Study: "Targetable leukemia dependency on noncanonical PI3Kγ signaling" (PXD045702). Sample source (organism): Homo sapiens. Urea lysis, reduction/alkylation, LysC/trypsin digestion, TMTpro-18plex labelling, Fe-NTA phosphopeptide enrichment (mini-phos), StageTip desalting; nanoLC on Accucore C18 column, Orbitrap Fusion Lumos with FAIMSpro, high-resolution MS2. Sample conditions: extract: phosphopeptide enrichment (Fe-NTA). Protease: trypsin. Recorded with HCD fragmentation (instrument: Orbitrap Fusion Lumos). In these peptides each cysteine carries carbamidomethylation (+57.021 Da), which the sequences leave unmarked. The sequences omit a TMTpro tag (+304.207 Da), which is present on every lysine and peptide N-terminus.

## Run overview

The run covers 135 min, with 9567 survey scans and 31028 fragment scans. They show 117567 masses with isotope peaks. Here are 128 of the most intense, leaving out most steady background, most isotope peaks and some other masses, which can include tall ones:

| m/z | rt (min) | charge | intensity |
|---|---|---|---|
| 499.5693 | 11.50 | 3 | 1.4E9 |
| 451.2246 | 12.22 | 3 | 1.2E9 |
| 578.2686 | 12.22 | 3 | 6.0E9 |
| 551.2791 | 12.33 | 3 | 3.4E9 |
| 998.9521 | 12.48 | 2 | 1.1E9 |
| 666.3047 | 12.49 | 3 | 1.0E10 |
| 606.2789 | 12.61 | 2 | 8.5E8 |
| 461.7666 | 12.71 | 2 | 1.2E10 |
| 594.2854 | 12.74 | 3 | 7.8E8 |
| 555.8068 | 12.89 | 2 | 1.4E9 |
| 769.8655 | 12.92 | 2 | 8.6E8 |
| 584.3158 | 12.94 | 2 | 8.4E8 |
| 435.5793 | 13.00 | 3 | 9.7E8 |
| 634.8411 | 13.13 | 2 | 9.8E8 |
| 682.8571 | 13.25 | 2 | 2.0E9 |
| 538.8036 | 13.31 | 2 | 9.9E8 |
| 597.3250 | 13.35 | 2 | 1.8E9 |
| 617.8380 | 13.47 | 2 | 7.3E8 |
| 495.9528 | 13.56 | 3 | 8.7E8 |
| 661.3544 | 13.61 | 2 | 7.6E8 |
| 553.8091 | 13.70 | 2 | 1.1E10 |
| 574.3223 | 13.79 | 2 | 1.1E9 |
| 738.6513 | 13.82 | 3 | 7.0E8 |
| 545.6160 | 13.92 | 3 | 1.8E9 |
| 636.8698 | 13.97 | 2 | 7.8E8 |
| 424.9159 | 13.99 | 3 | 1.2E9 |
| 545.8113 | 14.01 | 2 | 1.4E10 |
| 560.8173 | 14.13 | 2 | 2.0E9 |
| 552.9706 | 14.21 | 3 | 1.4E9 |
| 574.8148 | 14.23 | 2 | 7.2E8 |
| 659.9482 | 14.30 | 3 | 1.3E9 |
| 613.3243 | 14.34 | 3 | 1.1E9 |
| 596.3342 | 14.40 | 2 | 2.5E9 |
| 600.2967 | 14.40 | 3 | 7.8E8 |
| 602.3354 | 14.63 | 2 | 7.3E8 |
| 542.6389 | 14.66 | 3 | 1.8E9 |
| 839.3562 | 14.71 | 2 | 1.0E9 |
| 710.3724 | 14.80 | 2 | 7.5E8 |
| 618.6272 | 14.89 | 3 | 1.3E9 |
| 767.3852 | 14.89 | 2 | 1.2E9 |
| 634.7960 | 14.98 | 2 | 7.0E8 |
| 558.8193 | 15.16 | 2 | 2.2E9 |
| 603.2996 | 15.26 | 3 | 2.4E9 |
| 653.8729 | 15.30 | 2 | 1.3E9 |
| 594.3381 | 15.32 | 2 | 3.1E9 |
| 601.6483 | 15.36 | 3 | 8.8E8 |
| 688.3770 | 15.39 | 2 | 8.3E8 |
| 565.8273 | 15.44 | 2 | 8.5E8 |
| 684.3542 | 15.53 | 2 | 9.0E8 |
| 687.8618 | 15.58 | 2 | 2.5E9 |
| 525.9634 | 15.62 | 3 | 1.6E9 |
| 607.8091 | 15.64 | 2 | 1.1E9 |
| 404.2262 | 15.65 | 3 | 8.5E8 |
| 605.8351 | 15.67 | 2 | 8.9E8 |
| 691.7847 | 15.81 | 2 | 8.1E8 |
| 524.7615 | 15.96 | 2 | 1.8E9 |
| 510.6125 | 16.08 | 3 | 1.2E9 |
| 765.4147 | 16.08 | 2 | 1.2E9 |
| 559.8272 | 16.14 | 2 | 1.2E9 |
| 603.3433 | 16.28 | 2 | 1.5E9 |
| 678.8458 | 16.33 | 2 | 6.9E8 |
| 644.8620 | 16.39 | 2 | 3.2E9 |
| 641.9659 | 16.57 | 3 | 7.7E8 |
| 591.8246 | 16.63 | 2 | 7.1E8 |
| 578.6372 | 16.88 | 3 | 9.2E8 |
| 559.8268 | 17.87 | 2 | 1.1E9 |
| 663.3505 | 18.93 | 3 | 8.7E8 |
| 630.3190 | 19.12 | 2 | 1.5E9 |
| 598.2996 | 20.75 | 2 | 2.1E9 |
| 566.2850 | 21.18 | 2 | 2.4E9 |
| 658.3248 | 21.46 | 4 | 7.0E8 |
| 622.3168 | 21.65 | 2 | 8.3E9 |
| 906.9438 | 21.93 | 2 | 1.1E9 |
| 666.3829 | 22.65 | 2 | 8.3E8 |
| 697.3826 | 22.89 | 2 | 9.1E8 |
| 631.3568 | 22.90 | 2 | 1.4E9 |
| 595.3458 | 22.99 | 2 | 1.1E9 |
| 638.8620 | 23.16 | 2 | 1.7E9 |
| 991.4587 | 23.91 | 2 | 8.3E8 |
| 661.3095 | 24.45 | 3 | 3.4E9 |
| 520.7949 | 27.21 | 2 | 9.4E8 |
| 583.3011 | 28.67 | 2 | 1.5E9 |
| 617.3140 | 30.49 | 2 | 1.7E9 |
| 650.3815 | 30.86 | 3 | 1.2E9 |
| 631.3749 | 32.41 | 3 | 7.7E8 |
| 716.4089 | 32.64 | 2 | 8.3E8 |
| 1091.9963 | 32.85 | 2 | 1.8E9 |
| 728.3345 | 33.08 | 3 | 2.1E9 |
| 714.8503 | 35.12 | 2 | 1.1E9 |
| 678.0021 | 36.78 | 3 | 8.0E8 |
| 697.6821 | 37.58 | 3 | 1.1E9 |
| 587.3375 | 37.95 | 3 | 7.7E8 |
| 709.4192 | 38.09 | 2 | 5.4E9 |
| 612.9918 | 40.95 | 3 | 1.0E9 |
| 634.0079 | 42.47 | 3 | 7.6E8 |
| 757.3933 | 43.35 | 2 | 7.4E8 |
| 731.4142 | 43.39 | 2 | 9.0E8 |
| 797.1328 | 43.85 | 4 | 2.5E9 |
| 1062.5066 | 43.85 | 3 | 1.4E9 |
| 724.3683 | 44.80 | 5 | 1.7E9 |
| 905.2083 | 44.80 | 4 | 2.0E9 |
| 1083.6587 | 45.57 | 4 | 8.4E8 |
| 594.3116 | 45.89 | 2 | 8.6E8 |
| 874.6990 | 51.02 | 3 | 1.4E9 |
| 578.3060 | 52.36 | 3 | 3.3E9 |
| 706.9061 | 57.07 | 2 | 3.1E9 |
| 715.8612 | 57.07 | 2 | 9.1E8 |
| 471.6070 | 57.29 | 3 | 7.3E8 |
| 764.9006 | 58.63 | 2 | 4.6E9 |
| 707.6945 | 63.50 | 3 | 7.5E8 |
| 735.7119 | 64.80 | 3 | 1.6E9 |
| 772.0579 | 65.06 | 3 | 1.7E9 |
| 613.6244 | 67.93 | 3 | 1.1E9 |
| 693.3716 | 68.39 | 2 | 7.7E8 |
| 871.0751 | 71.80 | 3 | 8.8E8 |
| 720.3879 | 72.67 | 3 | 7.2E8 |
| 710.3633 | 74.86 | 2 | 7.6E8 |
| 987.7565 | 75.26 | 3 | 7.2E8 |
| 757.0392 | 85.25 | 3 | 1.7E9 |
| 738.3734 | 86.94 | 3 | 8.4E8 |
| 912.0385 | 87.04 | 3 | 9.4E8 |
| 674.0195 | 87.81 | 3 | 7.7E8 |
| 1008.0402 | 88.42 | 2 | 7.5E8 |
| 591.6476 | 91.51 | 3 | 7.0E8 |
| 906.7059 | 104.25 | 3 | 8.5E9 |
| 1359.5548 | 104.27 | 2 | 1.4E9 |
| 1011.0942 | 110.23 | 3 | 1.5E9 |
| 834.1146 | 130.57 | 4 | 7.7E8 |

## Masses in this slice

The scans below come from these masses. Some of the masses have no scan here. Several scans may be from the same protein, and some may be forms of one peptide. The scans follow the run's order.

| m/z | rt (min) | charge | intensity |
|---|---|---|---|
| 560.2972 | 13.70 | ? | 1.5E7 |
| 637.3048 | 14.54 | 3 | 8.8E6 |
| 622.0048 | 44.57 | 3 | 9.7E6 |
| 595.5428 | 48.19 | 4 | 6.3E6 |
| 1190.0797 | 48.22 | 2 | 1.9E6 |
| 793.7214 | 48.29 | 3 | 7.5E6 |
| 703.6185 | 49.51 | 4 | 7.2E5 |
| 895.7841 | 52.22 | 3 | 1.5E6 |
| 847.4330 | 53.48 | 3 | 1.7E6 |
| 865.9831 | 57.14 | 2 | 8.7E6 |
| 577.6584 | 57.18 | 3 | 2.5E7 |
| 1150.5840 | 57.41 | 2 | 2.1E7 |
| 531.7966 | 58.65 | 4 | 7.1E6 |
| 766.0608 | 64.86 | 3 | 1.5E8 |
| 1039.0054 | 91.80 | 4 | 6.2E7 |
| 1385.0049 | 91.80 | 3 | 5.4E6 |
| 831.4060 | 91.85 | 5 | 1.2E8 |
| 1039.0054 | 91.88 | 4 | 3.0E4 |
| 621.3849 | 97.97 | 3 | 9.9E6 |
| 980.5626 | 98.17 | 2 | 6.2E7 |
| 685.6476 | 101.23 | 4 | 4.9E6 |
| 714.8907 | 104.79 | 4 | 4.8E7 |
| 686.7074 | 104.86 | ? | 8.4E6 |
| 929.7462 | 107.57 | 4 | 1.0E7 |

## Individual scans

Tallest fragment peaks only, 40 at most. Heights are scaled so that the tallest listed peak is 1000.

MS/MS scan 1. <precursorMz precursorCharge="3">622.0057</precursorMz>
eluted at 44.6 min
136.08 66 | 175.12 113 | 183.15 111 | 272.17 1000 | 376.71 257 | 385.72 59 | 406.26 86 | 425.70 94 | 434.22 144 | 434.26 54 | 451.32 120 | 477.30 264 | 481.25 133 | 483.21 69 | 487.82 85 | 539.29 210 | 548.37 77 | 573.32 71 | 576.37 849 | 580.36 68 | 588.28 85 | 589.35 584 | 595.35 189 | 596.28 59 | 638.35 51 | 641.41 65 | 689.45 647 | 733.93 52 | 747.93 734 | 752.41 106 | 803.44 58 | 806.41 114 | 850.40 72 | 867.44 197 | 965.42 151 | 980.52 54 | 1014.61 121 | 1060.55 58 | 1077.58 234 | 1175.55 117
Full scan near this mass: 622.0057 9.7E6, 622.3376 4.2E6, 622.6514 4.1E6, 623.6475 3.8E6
Proposed peptides: {"TAVIPIN[Deamidated]GSPRT[Phospho]PR": "moderate"}
From: Retinoblastoma-associated protein (RB1, P06400), if the peptide is right
Labelled peaks:
y1	175.12
y2	272.17
y7-H3PO4++	376.71
b1	406.26
y7++	425.70
y8-H3PO4++	434.22
b2	477.30
y8++	483.21
y10-H3PO4++	539.29
a3	548.37
b3	576.37
y10++	588.28
prec-H3PO4+++	589.35
b4	689.45
b12-H3PO4++	747.93
y7-H3PO4	752.41
y8-H3PO4	867.44
y8	965.42
y9-H3PO4	980.52
b7	1014.61
y10-H3PO4	1077.58
y10	1175.55

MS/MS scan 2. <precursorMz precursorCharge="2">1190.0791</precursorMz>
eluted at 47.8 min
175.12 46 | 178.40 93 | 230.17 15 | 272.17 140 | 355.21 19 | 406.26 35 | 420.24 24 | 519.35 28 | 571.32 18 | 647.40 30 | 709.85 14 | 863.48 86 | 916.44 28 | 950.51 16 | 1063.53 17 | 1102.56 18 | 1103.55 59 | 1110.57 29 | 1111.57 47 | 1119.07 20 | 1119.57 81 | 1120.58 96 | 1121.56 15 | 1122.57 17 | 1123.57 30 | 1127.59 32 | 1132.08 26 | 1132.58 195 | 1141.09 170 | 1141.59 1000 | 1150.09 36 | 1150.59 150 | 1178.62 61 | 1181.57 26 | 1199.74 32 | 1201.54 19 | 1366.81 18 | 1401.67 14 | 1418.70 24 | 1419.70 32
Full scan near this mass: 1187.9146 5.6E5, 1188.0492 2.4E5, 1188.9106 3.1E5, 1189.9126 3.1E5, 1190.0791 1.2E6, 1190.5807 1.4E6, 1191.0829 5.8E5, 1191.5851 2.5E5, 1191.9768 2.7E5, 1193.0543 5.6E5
Proposed peptides: {"TLQTDSIDSFETQRT[Phospho]PR": "high"}
From: Retinoblastoma-associated protein (RB1, P06400)
Labelled peaks:
y1	175.12
y2	272.17
y3-H3PO4	355.21
b1	406.26
b2	519.35
b3	647.40
y12-H3PO4++	709.85
b5	863.48
b6	950.51
y9-H3PO4	1103.55
prec-H3PO4++	1141.09
b8	1178.62
prec-NH3++	1181.57
y9	1201.54
y12-H3PO4	1418.70
y12-H3PO4 isotope	1419.70

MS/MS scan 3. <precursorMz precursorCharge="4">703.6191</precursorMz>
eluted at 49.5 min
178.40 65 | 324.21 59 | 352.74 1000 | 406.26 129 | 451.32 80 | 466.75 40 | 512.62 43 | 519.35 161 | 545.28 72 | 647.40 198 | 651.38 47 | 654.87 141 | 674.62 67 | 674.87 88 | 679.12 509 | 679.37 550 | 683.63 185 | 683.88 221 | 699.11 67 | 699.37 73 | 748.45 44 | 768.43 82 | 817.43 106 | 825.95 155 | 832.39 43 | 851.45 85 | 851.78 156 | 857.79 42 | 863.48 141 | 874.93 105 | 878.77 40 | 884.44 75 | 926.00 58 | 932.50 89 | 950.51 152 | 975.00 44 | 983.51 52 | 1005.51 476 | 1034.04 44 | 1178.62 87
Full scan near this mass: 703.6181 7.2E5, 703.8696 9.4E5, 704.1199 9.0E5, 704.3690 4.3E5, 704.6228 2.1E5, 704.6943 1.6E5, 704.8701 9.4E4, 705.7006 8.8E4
Relative to scan 2, this peptide measures about 432.30 Da heavier. The peaks in common include that scan's b1, b2, b3, b5, b6 and b8.
Proposed peptides: {"TLQTDSIDSFETQRT[Phospho]PRK": "high", "TLQTDSIDSFET[Phospho]QRTPRK": "very low"}
From: Retinoblastoma-associated protein (RB1, P06400)
Labelled peaks (top candidate):
y3++	352.74
b1	406.26
y1	451.32
b2	519.35
y10+++	545.28
b3	647.40
y8-H3PO4++	651.38
prec-H3PO4++++	679.12
prec-H3PO4++++ isotope	679.37
prec-H2O++++	699.11
prec-NH3++++	699.37
b4	748.45
y10-H3PO4++	768.43
y11-H3PO4++	825.95
b5	863.48
y11++	874.93
y13-H3PO4++	926.00
b6-H2O	932.50
b6	950.51
y13++	975.00
y14-H3PO4++	983.51
b15-H3PO4++	1005.51
y15-H3PO4++	1034.04
b8	1178.62

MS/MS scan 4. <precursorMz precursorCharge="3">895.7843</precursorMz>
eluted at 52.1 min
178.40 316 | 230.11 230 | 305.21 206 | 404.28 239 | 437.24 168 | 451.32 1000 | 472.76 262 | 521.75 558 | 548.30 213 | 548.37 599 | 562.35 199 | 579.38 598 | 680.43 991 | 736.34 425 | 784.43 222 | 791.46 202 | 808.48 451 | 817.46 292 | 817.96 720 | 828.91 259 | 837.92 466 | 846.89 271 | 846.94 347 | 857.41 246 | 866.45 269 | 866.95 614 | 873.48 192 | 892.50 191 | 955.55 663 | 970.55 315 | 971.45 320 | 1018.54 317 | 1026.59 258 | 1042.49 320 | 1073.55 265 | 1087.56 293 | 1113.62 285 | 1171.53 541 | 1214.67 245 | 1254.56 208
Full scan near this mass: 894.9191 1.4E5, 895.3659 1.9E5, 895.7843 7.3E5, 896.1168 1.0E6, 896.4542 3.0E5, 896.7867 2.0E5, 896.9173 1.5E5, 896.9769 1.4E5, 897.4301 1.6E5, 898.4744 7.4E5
Proposed peptides: {"VNS[Phospho]TANAETQATSAFQTQK": "moderate", "VNST[Phospho]ANAETQATSAFQTQK": "very low"}
From: Retinoblastoma-associated protein (RB1, P06400)
Labelled peaks (top candidate):
int TQ	230.11
tag ion	305.21
b1	404.28
y1	451.32
y2-NH3	562.35
y2	579.38
y3	680.43
y4-NH3	791.46
y4	808.48
b5	857.41
b6-H3PO4	873.48
y5	955.55
b6	971.45
y6	1026.59
b7	1042.49
b8-H3PO4	1073.55
y7	1113.62
b8	1171.53
y8	1214.67
b9-H2O	1254.56

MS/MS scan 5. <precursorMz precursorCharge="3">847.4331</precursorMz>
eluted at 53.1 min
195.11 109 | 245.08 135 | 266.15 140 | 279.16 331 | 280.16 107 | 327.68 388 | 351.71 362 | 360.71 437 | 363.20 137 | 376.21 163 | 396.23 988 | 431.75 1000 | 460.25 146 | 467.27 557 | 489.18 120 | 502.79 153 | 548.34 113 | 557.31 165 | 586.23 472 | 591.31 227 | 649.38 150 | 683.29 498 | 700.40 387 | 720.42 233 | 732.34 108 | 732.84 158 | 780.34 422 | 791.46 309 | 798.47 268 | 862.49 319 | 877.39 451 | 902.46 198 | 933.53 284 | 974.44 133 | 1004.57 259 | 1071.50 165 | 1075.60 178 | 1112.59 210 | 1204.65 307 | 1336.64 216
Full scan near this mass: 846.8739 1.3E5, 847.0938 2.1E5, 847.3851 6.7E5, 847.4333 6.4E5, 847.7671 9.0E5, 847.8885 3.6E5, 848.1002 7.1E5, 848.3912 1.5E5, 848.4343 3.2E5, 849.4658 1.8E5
Proposed peptides: {"TAATAAAAAAEPPAPPPPPPPEED": "very high"}
From: Retinoblastoma-associated protein (RB1, P06400)
Labelled peaks:
int PP	195.11
y2-H2O	245.08
int PPA	266.15
int PPAP	363.20
int PPAPP	460.25
y4	489.18
b3	548.34
int PPAPPP	557.31
y5	586.23
b4	649.38
y6	683.29
b5	720.42
y7	780.34
b6	791.46
b7	862.49
y8	877.39
b8	933.53
y9	974.44
b9	1004.57
y10	1071.50
b10	1075.60
b11	1204.65
y13	1336.64

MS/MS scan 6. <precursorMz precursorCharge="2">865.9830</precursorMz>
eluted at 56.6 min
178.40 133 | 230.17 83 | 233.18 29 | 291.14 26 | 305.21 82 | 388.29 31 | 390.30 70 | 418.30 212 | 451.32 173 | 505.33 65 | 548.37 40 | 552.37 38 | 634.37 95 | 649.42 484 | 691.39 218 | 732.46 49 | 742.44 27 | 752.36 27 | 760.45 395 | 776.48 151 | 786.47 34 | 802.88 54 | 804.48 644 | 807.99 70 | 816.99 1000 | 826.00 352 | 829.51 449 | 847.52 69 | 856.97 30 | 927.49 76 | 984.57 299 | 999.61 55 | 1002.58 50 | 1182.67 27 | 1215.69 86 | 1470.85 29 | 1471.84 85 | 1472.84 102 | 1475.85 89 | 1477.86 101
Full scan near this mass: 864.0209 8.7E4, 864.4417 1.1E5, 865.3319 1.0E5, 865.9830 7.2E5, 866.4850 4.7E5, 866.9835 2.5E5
Proposed peptides: {"ISEGLPT[Phospho]PTK": "very high"}
From: Retinoblastoma-associated protein (RB1, P06400)
Labelled peaks:
tag ion	305.21
a1	390.30
b1	418.30
y1	451.32
b2	505.33
y2	552.37
b3	634.37
y3	649.42
b4	691.39
y4-H3PO4	732.46
a5	776.48
b5-H2O	786.47
b5	804.48
prec-H3PO4++	816.99
y5-H3PO4	829.51
prec-H2O++	856.97
y5	927.49
b7-H3PO4	984.57
y7-H3PO4	999.61
b9-H3PO4	1182.67
y9-H3PO4	1215.69

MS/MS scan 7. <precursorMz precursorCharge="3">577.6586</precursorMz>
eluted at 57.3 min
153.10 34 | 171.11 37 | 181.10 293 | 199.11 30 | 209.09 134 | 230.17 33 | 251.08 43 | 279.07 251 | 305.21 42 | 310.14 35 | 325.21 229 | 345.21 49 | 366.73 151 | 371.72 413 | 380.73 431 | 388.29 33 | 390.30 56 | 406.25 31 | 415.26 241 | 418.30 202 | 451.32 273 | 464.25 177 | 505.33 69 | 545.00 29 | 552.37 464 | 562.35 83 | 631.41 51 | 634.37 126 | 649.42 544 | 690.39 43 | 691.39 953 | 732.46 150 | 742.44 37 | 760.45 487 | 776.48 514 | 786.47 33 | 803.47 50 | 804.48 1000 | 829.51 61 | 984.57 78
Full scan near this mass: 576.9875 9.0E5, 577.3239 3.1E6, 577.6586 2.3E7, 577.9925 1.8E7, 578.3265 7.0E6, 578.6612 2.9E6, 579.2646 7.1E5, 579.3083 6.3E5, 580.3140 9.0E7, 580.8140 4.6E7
The same neutral mass as scan 6, at another charge. Recurring here: that scan's b1, b2, b3, b4, b5, y1, y2 and y3.
Proposed peptides: {"ISEGLPT[Phospho]PTK": "very high"}
From: Retinoblastoma-associated protein (RB1, P06400)
Labelled peaks:
int GL	171.11
int PT-H2O	181.10
int PT	199.11
int PT[Phospho]-CO	251.08
int PT[Phospho]	279.07
tag ion	305.21
y3++	325.21
y4-H3PO4++	366.73
a1	390.30
y5-H3PO4++	415.26
b1	418.30
y1	451.32
y5++	464.25
b2	505.33
prec-H3PO4+++	545.00
y2	552.37
y3-H2O	631.41
b3	634.37
y3	649.42
b4	691.39
y4-H3PO4	732.46
a5	776.48
b5-H2O	786.47
b5	804.48
y5-H3PO4	829.51
b7-H3PO4	984.57

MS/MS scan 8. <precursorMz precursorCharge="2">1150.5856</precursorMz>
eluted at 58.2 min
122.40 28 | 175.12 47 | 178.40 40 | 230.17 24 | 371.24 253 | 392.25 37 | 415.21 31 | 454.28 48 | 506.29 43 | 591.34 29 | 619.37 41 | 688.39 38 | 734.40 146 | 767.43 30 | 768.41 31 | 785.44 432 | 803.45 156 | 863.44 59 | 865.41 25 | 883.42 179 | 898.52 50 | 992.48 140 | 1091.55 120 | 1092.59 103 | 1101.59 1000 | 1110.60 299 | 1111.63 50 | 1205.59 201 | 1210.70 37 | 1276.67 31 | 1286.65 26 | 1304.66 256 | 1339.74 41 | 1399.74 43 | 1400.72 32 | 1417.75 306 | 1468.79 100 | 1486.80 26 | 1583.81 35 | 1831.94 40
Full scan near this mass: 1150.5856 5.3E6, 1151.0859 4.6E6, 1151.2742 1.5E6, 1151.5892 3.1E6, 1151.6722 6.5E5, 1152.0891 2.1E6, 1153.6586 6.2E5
Proposed peptides: {"SNLDEEVNVIPPHT[Phospho]PVR": "very high"}
From: Retinoblastoma-associated protein (RB1, P06400)
Labelled peaks:
y1	175.12
y3	371.24
b1	392.25
y4-H3PO4	454.28
b2	506.29
y5-H3PO4	591.34
b3	619.37
y6-H3PO4	688.39
b4	734.40
y7-H3PO4	785.44
b5	863.44
y7-H2O	865.41
y7	883.42
y8-H3PO4	898.52
b6	992.48
b7	1091.55
prec-H3PO4++	1101.59
y10-H3PO4	1111.63
b8	1205.59
y11-H3PO4	1210.70
a9	1276.67
b9-H2O	1286.65
b9	1304.66
y12-H3PO4	1339.74
b10-H2O	1399.74
b10-NH3	1400.72
b10	1417.75
y13-H3PO4	1468.79
y14-H3PO4	1583.81
b14-H3PO4	1831.94

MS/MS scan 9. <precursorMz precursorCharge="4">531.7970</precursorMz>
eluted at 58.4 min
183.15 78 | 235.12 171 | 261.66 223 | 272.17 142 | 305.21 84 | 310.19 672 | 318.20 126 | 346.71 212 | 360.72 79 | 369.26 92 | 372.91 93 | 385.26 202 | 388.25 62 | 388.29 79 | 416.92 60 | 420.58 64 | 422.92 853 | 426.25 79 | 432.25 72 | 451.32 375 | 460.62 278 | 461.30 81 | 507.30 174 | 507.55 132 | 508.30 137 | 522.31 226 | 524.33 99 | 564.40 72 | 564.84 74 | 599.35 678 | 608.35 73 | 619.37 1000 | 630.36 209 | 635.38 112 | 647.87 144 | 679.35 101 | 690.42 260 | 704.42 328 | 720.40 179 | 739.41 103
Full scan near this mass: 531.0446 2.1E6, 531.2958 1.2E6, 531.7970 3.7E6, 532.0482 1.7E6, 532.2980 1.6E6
Proposed peptides: {"ASTRPPTLS[Phospho]PIPHIPR": "very high"}
From: Retinoblastoma-associated protein (RB1, P06400)
Labelled peaks:
int PH	235.12
y4++	261.66
y2	272.17
tag ion	305.21
y5++	310.19
b4++	360.72
y3	385.26
prec-H3PO4++++	507.30
prec-H3PO4++++ isotope	507.55
b7++	508.30
y4	522.31
b8++	564.84
b9-H3PO4++	599.35
y5	619.37
b10-H3PO4++	647.87
b11-H3PO4++	704.42

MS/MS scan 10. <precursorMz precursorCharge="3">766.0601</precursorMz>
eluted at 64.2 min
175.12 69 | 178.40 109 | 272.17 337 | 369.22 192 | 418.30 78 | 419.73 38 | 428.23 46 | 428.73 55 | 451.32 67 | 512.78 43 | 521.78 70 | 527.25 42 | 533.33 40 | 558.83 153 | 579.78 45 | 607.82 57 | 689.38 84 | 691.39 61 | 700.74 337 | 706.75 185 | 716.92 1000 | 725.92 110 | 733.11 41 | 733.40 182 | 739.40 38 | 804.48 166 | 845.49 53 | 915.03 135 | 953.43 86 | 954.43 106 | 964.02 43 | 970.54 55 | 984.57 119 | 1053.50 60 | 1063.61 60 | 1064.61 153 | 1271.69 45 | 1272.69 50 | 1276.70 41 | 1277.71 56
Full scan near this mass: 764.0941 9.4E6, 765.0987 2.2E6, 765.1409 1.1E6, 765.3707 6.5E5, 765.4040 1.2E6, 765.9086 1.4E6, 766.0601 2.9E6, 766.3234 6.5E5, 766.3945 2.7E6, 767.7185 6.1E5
Compared with scan 7, the neutral mass is about 565.20 Da heavier. The peaks in common include that scan's b1, b4 and b5. Shifted by that mass, divided by the ion's charge: that scan's y3++ to 607.82 (y7++ here).
Proposed peptides: {"ISEGLPT[Phospho]PTKMT[Phospho]PR": "moderate", "ISEGLPT[Phospho]PT[Phospho]KMTPR": "very low"}
From: Retinoblastoma-associated protein (RB1, P06400)
Labelled peaks (top candidate):
y1	175.12
y2	272.17
b1	418.30
y7-H3PO4++	558.83
y7++	607.82
b4	691.39
prec-H3PO4+++	733.40
b5	804.48
b12-H3PO4++	964.02
b7-H3PO4	984.57

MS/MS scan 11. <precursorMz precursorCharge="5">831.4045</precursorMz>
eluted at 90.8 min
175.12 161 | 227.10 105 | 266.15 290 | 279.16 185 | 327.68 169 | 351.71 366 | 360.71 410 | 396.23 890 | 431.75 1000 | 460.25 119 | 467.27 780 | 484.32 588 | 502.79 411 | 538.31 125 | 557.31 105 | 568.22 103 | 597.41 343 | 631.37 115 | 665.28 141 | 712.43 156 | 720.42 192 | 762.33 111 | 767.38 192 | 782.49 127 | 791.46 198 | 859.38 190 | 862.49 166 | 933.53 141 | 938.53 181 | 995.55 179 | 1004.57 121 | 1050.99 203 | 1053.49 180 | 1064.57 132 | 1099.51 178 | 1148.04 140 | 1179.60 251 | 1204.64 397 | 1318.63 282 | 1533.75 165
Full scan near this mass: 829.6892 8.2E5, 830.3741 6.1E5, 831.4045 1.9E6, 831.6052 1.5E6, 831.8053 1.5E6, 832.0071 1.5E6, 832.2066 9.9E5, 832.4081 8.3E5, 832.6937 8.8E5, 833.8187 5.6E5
Compared with scan 5, this peptide measures about 1612.71 Da heavier. Recurring here: scan 5's b5, b6, b7, b8, b9 and b11.
Proposed peptides: {"TAATAAAAAAEPPAPPPPPPPEEDPEQDS[Phospho]GPEDLPLVR": "high"}
From: Retinoblastoma-associated protein (RB1, P06400)
Labelled peaks:
y1	175.12
int EP	227.10
int PPA	266.15
int PPAPP	460.25
y4	484.32
int PPAPPP	557.31
int PPEED	568.22
y5	597.41
b4-H2O	631.37
int PPPEED	665.28
y6	712.43
b5	720.42
y14-H3PO4++	767.38
b6	791.46
b7	862.49
b8	933.53
y8	938.53
y9	995.55
b9	1004.57
y19-H3PO4++	1050.99
y10-H3PO4	1064.57
y20-H3PO4++	1099.51
y21-H3PO4++	1148.04
y11-H3PO4	1179.60
b11	1204.64
y14-H3PO4	1533.75

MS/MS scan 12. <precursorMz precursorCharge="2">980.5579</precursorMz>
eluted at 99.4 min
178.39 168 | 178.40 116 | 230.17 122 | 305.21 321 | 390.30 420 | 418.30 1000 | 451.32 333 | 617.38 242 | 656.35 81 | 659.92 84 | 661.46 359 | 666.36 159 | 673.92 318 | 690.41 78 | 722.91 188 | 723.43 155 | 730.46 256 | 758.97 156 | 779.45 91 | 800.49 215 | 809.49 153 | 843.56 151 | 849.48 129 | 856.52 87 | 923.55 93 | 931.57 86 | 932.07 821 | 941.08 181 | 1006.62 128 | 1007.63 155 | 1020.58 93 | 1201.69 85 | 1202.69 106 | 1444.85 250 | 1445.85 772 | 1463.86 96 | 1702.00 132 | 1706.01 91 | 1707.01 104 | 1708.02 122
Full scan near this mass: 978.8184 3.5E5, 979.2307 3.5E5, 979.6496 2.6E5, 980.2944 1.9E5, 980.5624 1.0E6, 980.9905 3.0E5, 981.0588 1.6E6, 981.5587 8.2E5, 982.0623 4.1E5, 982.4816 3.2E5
Proposed peptides: {"IPGGNIYIS[Phospho]PLK": "very high"}
From: Retinoblastoma-associated protein (RB1, P06400)
Labelled peaks:
tag ion	305.21
a1	390.30
b1	418.30
y1	451.32
y8-H3PO4++	617.38
y3	661.46
y8++	666.36
y5-H3PO4	843.56
b6	856.52
prec-H3PO4++	931.57
y6-H3PO4	1006.62
y6-H3PO4 isotope	1007.63
b9-H3PO4	1201.69
b9-H3PO4 isotope	1202.69
y11-H3PO4	1444.85

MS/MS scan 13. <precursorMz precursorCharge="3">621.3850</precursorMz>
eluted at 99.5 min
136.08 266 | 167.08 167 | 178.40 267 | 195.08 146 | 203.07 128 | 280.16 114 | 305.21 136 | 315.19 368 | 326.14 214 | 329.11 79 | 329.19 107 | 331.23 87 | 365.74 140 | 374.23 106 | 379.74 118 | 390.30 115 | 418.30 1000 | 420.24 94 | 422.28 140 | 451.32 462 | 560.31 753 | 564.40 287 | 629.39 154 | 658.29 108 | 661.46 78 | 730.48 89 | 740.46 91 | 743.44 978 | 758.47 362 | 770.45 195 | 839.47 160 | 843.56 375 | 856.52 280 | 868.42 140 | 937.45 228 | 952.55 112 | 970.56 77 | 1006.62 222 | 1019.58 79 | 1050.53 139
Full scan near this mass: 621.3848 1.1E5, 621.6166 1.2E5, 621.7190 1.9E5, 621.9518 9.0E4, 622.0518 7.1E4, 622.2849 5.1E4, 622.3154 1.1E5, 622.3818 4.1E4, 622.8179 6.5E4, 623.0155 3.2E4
Compared with scan 12, the neutral mass is about 97.97 Da lighter. Shared peaks include scan 12's b1, b6, y1 and y3.
Proposed peptides: {"IPGGNIYIS[Dehydrated]PLK": "high"}
From: Retinoblastoma-associated protein (RB1, P06400)
Labelled peaks:
Y immonium	136.08
int S[Dehydrated]P	167.08
int IS[Dehydrated]P	280.16
tag ion	305.21
int PGGN	326.14
y3++	331.23
y4++	365.74
a1	390.30
b1	418.30
y5++	422.28
y1	451.32
y2	564.40
b4	629.39
y3	661.46
y4	730.48
b5	743.44
y5	843.56
b6	856.52
y6	1006.62
b7	1019.58

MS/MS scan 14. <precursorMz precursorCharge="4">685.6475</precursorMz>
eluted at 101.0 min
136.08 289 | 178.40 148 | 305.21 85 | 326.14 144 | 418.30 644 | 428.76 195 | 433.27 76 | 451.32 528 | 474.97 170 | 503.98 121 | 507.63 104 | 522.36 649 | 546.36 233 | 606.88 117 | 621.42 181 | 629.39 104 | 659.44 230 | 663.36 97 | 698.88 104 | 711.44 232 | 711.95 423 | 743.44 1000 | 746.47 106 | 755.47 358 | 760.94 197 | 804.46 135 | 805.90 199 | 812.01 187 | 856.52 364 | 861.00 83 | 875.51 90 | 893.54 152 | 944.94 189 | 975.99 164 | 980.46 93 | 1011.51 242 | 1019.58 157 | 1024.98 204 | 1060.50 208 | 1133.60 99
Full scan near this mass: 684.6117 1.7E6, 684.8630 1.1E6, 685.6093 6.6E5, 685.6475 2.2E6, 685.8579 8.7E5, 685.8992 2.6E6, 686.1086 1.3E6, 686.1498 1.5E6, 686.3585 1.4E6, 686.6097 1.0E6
Against scan 12, this peptide measures about 779.46 Da heavier. The peaks in common include scan 12's b1, b6 and y1.
Proposed peptides: {"IPGGNIYISPLKS[Phospho]PYK": "very high"}
From: Retinoblastoma-associated protein (RB1, P06400)
Labelled peaks:
Y immonium	136.08
tag ion	305.21
int PGGN	326.14
b1	418.30
y1	451.32
y7+++	507.63
y5-H3PO4++	606.88
b4	629.39
y3	711.44
y7-H3PO4++	711.95
b5	743.44
y8-H3PO4++	755.47
y7++	760.94
y8++	804.46
y9-H3PO4++	812.01
b6	856.52
y9++	861.00
y10-H3PO4++	893.54
b7	1019.58

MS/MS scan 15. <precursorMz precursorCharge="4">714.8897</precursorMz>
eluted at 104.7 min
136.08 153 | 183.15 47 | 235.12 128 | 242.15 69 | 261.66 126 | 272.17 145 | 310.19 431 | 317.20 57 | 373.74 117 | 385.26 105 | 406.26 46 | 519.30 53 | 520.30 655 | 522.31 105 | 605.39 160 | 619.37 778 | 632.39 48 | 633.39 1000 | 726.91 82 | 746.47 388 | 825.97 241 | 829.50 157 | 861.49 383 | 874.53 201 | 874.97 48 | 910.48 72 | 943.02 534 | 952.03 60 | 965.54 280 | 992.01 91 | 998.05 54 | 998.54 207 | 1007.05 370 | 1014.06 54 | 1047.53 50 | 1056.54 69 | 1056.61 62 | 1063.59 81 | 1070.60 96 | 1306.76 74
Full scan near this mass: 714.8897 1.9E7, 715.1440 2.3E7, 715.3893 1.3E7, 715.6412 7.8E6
Against scan 9, the neutral mass is about 732.37 Da heavier. The peaks in common include that scan's y2, y3, y4, y4++, y5 and y5++. Shifted by that mass, divided by the ion's charge: that scan's b4++ to 726.91 (b10++ here).
Proposed peptides: {"TNILQYASTRPPTLS[Phospho]PIPHIPR": "high", "TNILQYASTRPPT[Phospho]LSPIPHIPR": "very low"}
From: Retinoblastoma-associated protein (RB1, P06400)
Labelled peaks (top candidate):
Y immonium	136.08
int PH	235.12
int LQ	242.15
y4++	261.66
y2	272.17
y5++	310.19
y3	385.26
b1	406.26
b2	520.30
y4	522.31
a3	605.39
y5	619.37
b3	633.39
b10++	726.91
b4	746.47
y15-H3PO4++	825.97
y7	829.50
y16-H3PO4++	861.49
b5	874.53
y15++	874.97
y16++	910.48
y17-H3PO4++	943.02
b15-H3PO4++	965.54
y17++	992.01
y18-H3PO4++	1007.05
b16-H3PO4++	1014.06
y18-NH3++	1047.53
y19-H3PO4++	1063.59
b17-H3PO4++	1070.60
y12-H3PO4	1306.76

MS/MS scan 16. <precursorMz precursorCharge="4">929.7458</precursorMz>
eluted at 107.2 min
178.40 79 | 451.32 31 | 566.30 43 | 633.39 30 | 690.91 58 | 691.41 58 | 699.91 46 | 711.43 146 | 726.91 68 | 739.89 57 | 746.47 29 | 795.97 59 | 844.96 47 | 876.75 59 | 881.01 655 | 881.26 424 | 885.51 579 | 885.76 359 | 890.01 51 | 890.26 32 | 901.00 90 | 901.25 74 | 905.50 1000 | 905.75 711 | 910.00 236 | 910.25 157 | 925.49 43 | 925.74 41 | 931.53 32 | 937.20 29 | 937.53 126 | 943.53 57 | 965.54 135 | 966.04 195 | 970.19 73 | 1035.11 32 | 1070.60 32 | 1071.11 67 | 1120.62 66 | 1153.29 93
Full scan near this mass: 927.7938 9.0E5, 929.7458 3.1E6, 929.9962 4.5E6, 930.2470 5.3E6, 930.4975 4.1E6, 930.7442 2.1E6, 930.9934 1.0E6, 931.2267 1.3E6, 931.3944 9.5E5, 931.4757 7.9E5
Compared with scan 15, this peptide measures about 859.42 Da heavier. Shared peaks include that scan's b3, b4 and b10++. Shifted by that mass, divided by the ion's charge: scan 15's y5++ to 739.89 (y9++ here).
Proposed peptides: {"TNILQYASTRPPTLS[Phospho]PIPHIPRS[Phospho]PYK": "high"}
From: Retinoblastoma-associated protein (RB1, P06400)
Labelled peaks:
y1	451.32
y6++	566.30
b3	633.39
y9-H3PO4++	690.91
y9-H3PO4++ isotope	691.41
y3	711.43
b10++	726.91
y9++	739.89
b4	746.47
y11-H3PO4++	795.97
y11++	844.96
prec-NH3++++	925.49
prec-NH3++++ isotope	925.74
b15-H3PO4++	965.54
b15-H3PO4++ isotope	966.04
b17-H3PO4++	1070.60
b17-H3PO4++ isotope	1071.11

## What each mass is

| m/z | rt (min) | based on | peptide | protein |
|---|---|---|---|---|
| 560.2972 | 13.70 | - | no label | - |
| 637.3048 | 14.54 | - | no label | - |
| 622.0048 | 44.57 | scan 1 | TAVIPIN[Deamidated]GSPRT[Phospho]PR (uncertain) | RB1, if the peptide is right |
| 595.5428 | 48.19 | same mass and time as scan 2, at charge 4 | TLQTDSIDSFETQRT[Phospho]PR | RB1 |
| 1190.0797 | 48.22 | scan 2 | TLQTDSIDSFETQRT[Phospho]PR | RB1 |
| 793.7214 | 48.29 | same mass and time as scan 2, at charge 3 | TLQTDSIDSFETQRT[Phospho]PR | RB1 |
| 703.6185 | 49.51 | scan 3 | TLQTDSIDSFETQRT[Phospho]PRK (site uncertain) | RB1 |
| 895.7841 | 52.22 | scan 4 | VNS[Phospho]TANAETQATSAFQTQK (site uncertain) | RB1 |
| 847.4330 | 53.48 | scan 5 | TAATAAAAAAEPPAPPPPPPPEED | RB1 |
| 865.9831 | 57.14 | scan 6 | ISEGLPT[Phospho]PTK | RB1 |
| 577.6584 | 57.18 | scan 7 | ISEGLPT[Phospho]PTK | RB1 |
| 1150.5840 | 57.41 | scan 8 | SNLDEEVNVIPPHT[Phospho]PVR | RB1 |
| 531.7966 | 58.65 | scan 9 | ASTRPPTLS[Phospho]PIPHIPR | RB1 |
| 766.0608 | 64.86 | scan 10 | ISEGLPT[Phospho]PTKMT[Phospho]PR (site uncertain) | RB1 |
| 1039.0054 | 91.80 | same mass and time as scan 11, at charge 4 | TAATAAAAAAEPPAPPPPPPPEEDPEQDS[Phospho]GPEDLPLVR | RB1 |
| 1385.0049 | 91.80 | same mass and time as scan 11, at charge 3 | TAATAAAAAAEPPAPPPPPPPEEDPEQDS[Phospho]GPEDLPLVR | RB1 |
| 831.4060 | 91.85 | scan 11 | TAATAAAAAAEPPAPPPPPPPEEDPEQDS[Phospho]GPEDLPLVR | RB1 |
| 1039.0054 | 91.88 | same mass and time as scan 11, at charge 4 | TAATAAAAAAEPPAPPPPPPPEEDPEQDS[Phospho]GPEDLPLVR | RB1 |
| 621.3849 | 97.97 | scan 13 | IPGGNIYIS[Dehydrated]PLK | RB1 |
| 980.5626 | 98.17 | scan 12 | IPGGNIYIS[Phospho]PLK | RB1 |
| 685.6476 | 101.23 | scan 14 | IPGGNIYISPLKS[Phospho]PYK | RB1 |
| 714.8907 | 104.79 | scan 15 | TNILQYASTRPPTLS[Phospho]PIPHIPR (site uncertain) | RB1 |
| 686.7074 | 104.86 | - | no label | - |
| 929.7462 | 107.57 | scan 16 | TNILQYASTRPPTLS[Phospho]PIPHIPRS[Phospho]PYK | RB1 |

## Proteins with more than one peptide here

- Scans 2, 3, 4, 5, 6, 7, 8, 9, 10, 11, 12, 13, 14, 15 and 16: 13 peptides of Retinoblastoma-associated protein (RB1, P06400). These scans cover residues 9-46, 342-376, 622-640, 766-791 and 799-828 of its 928 residues. Scan 1 may belong here too.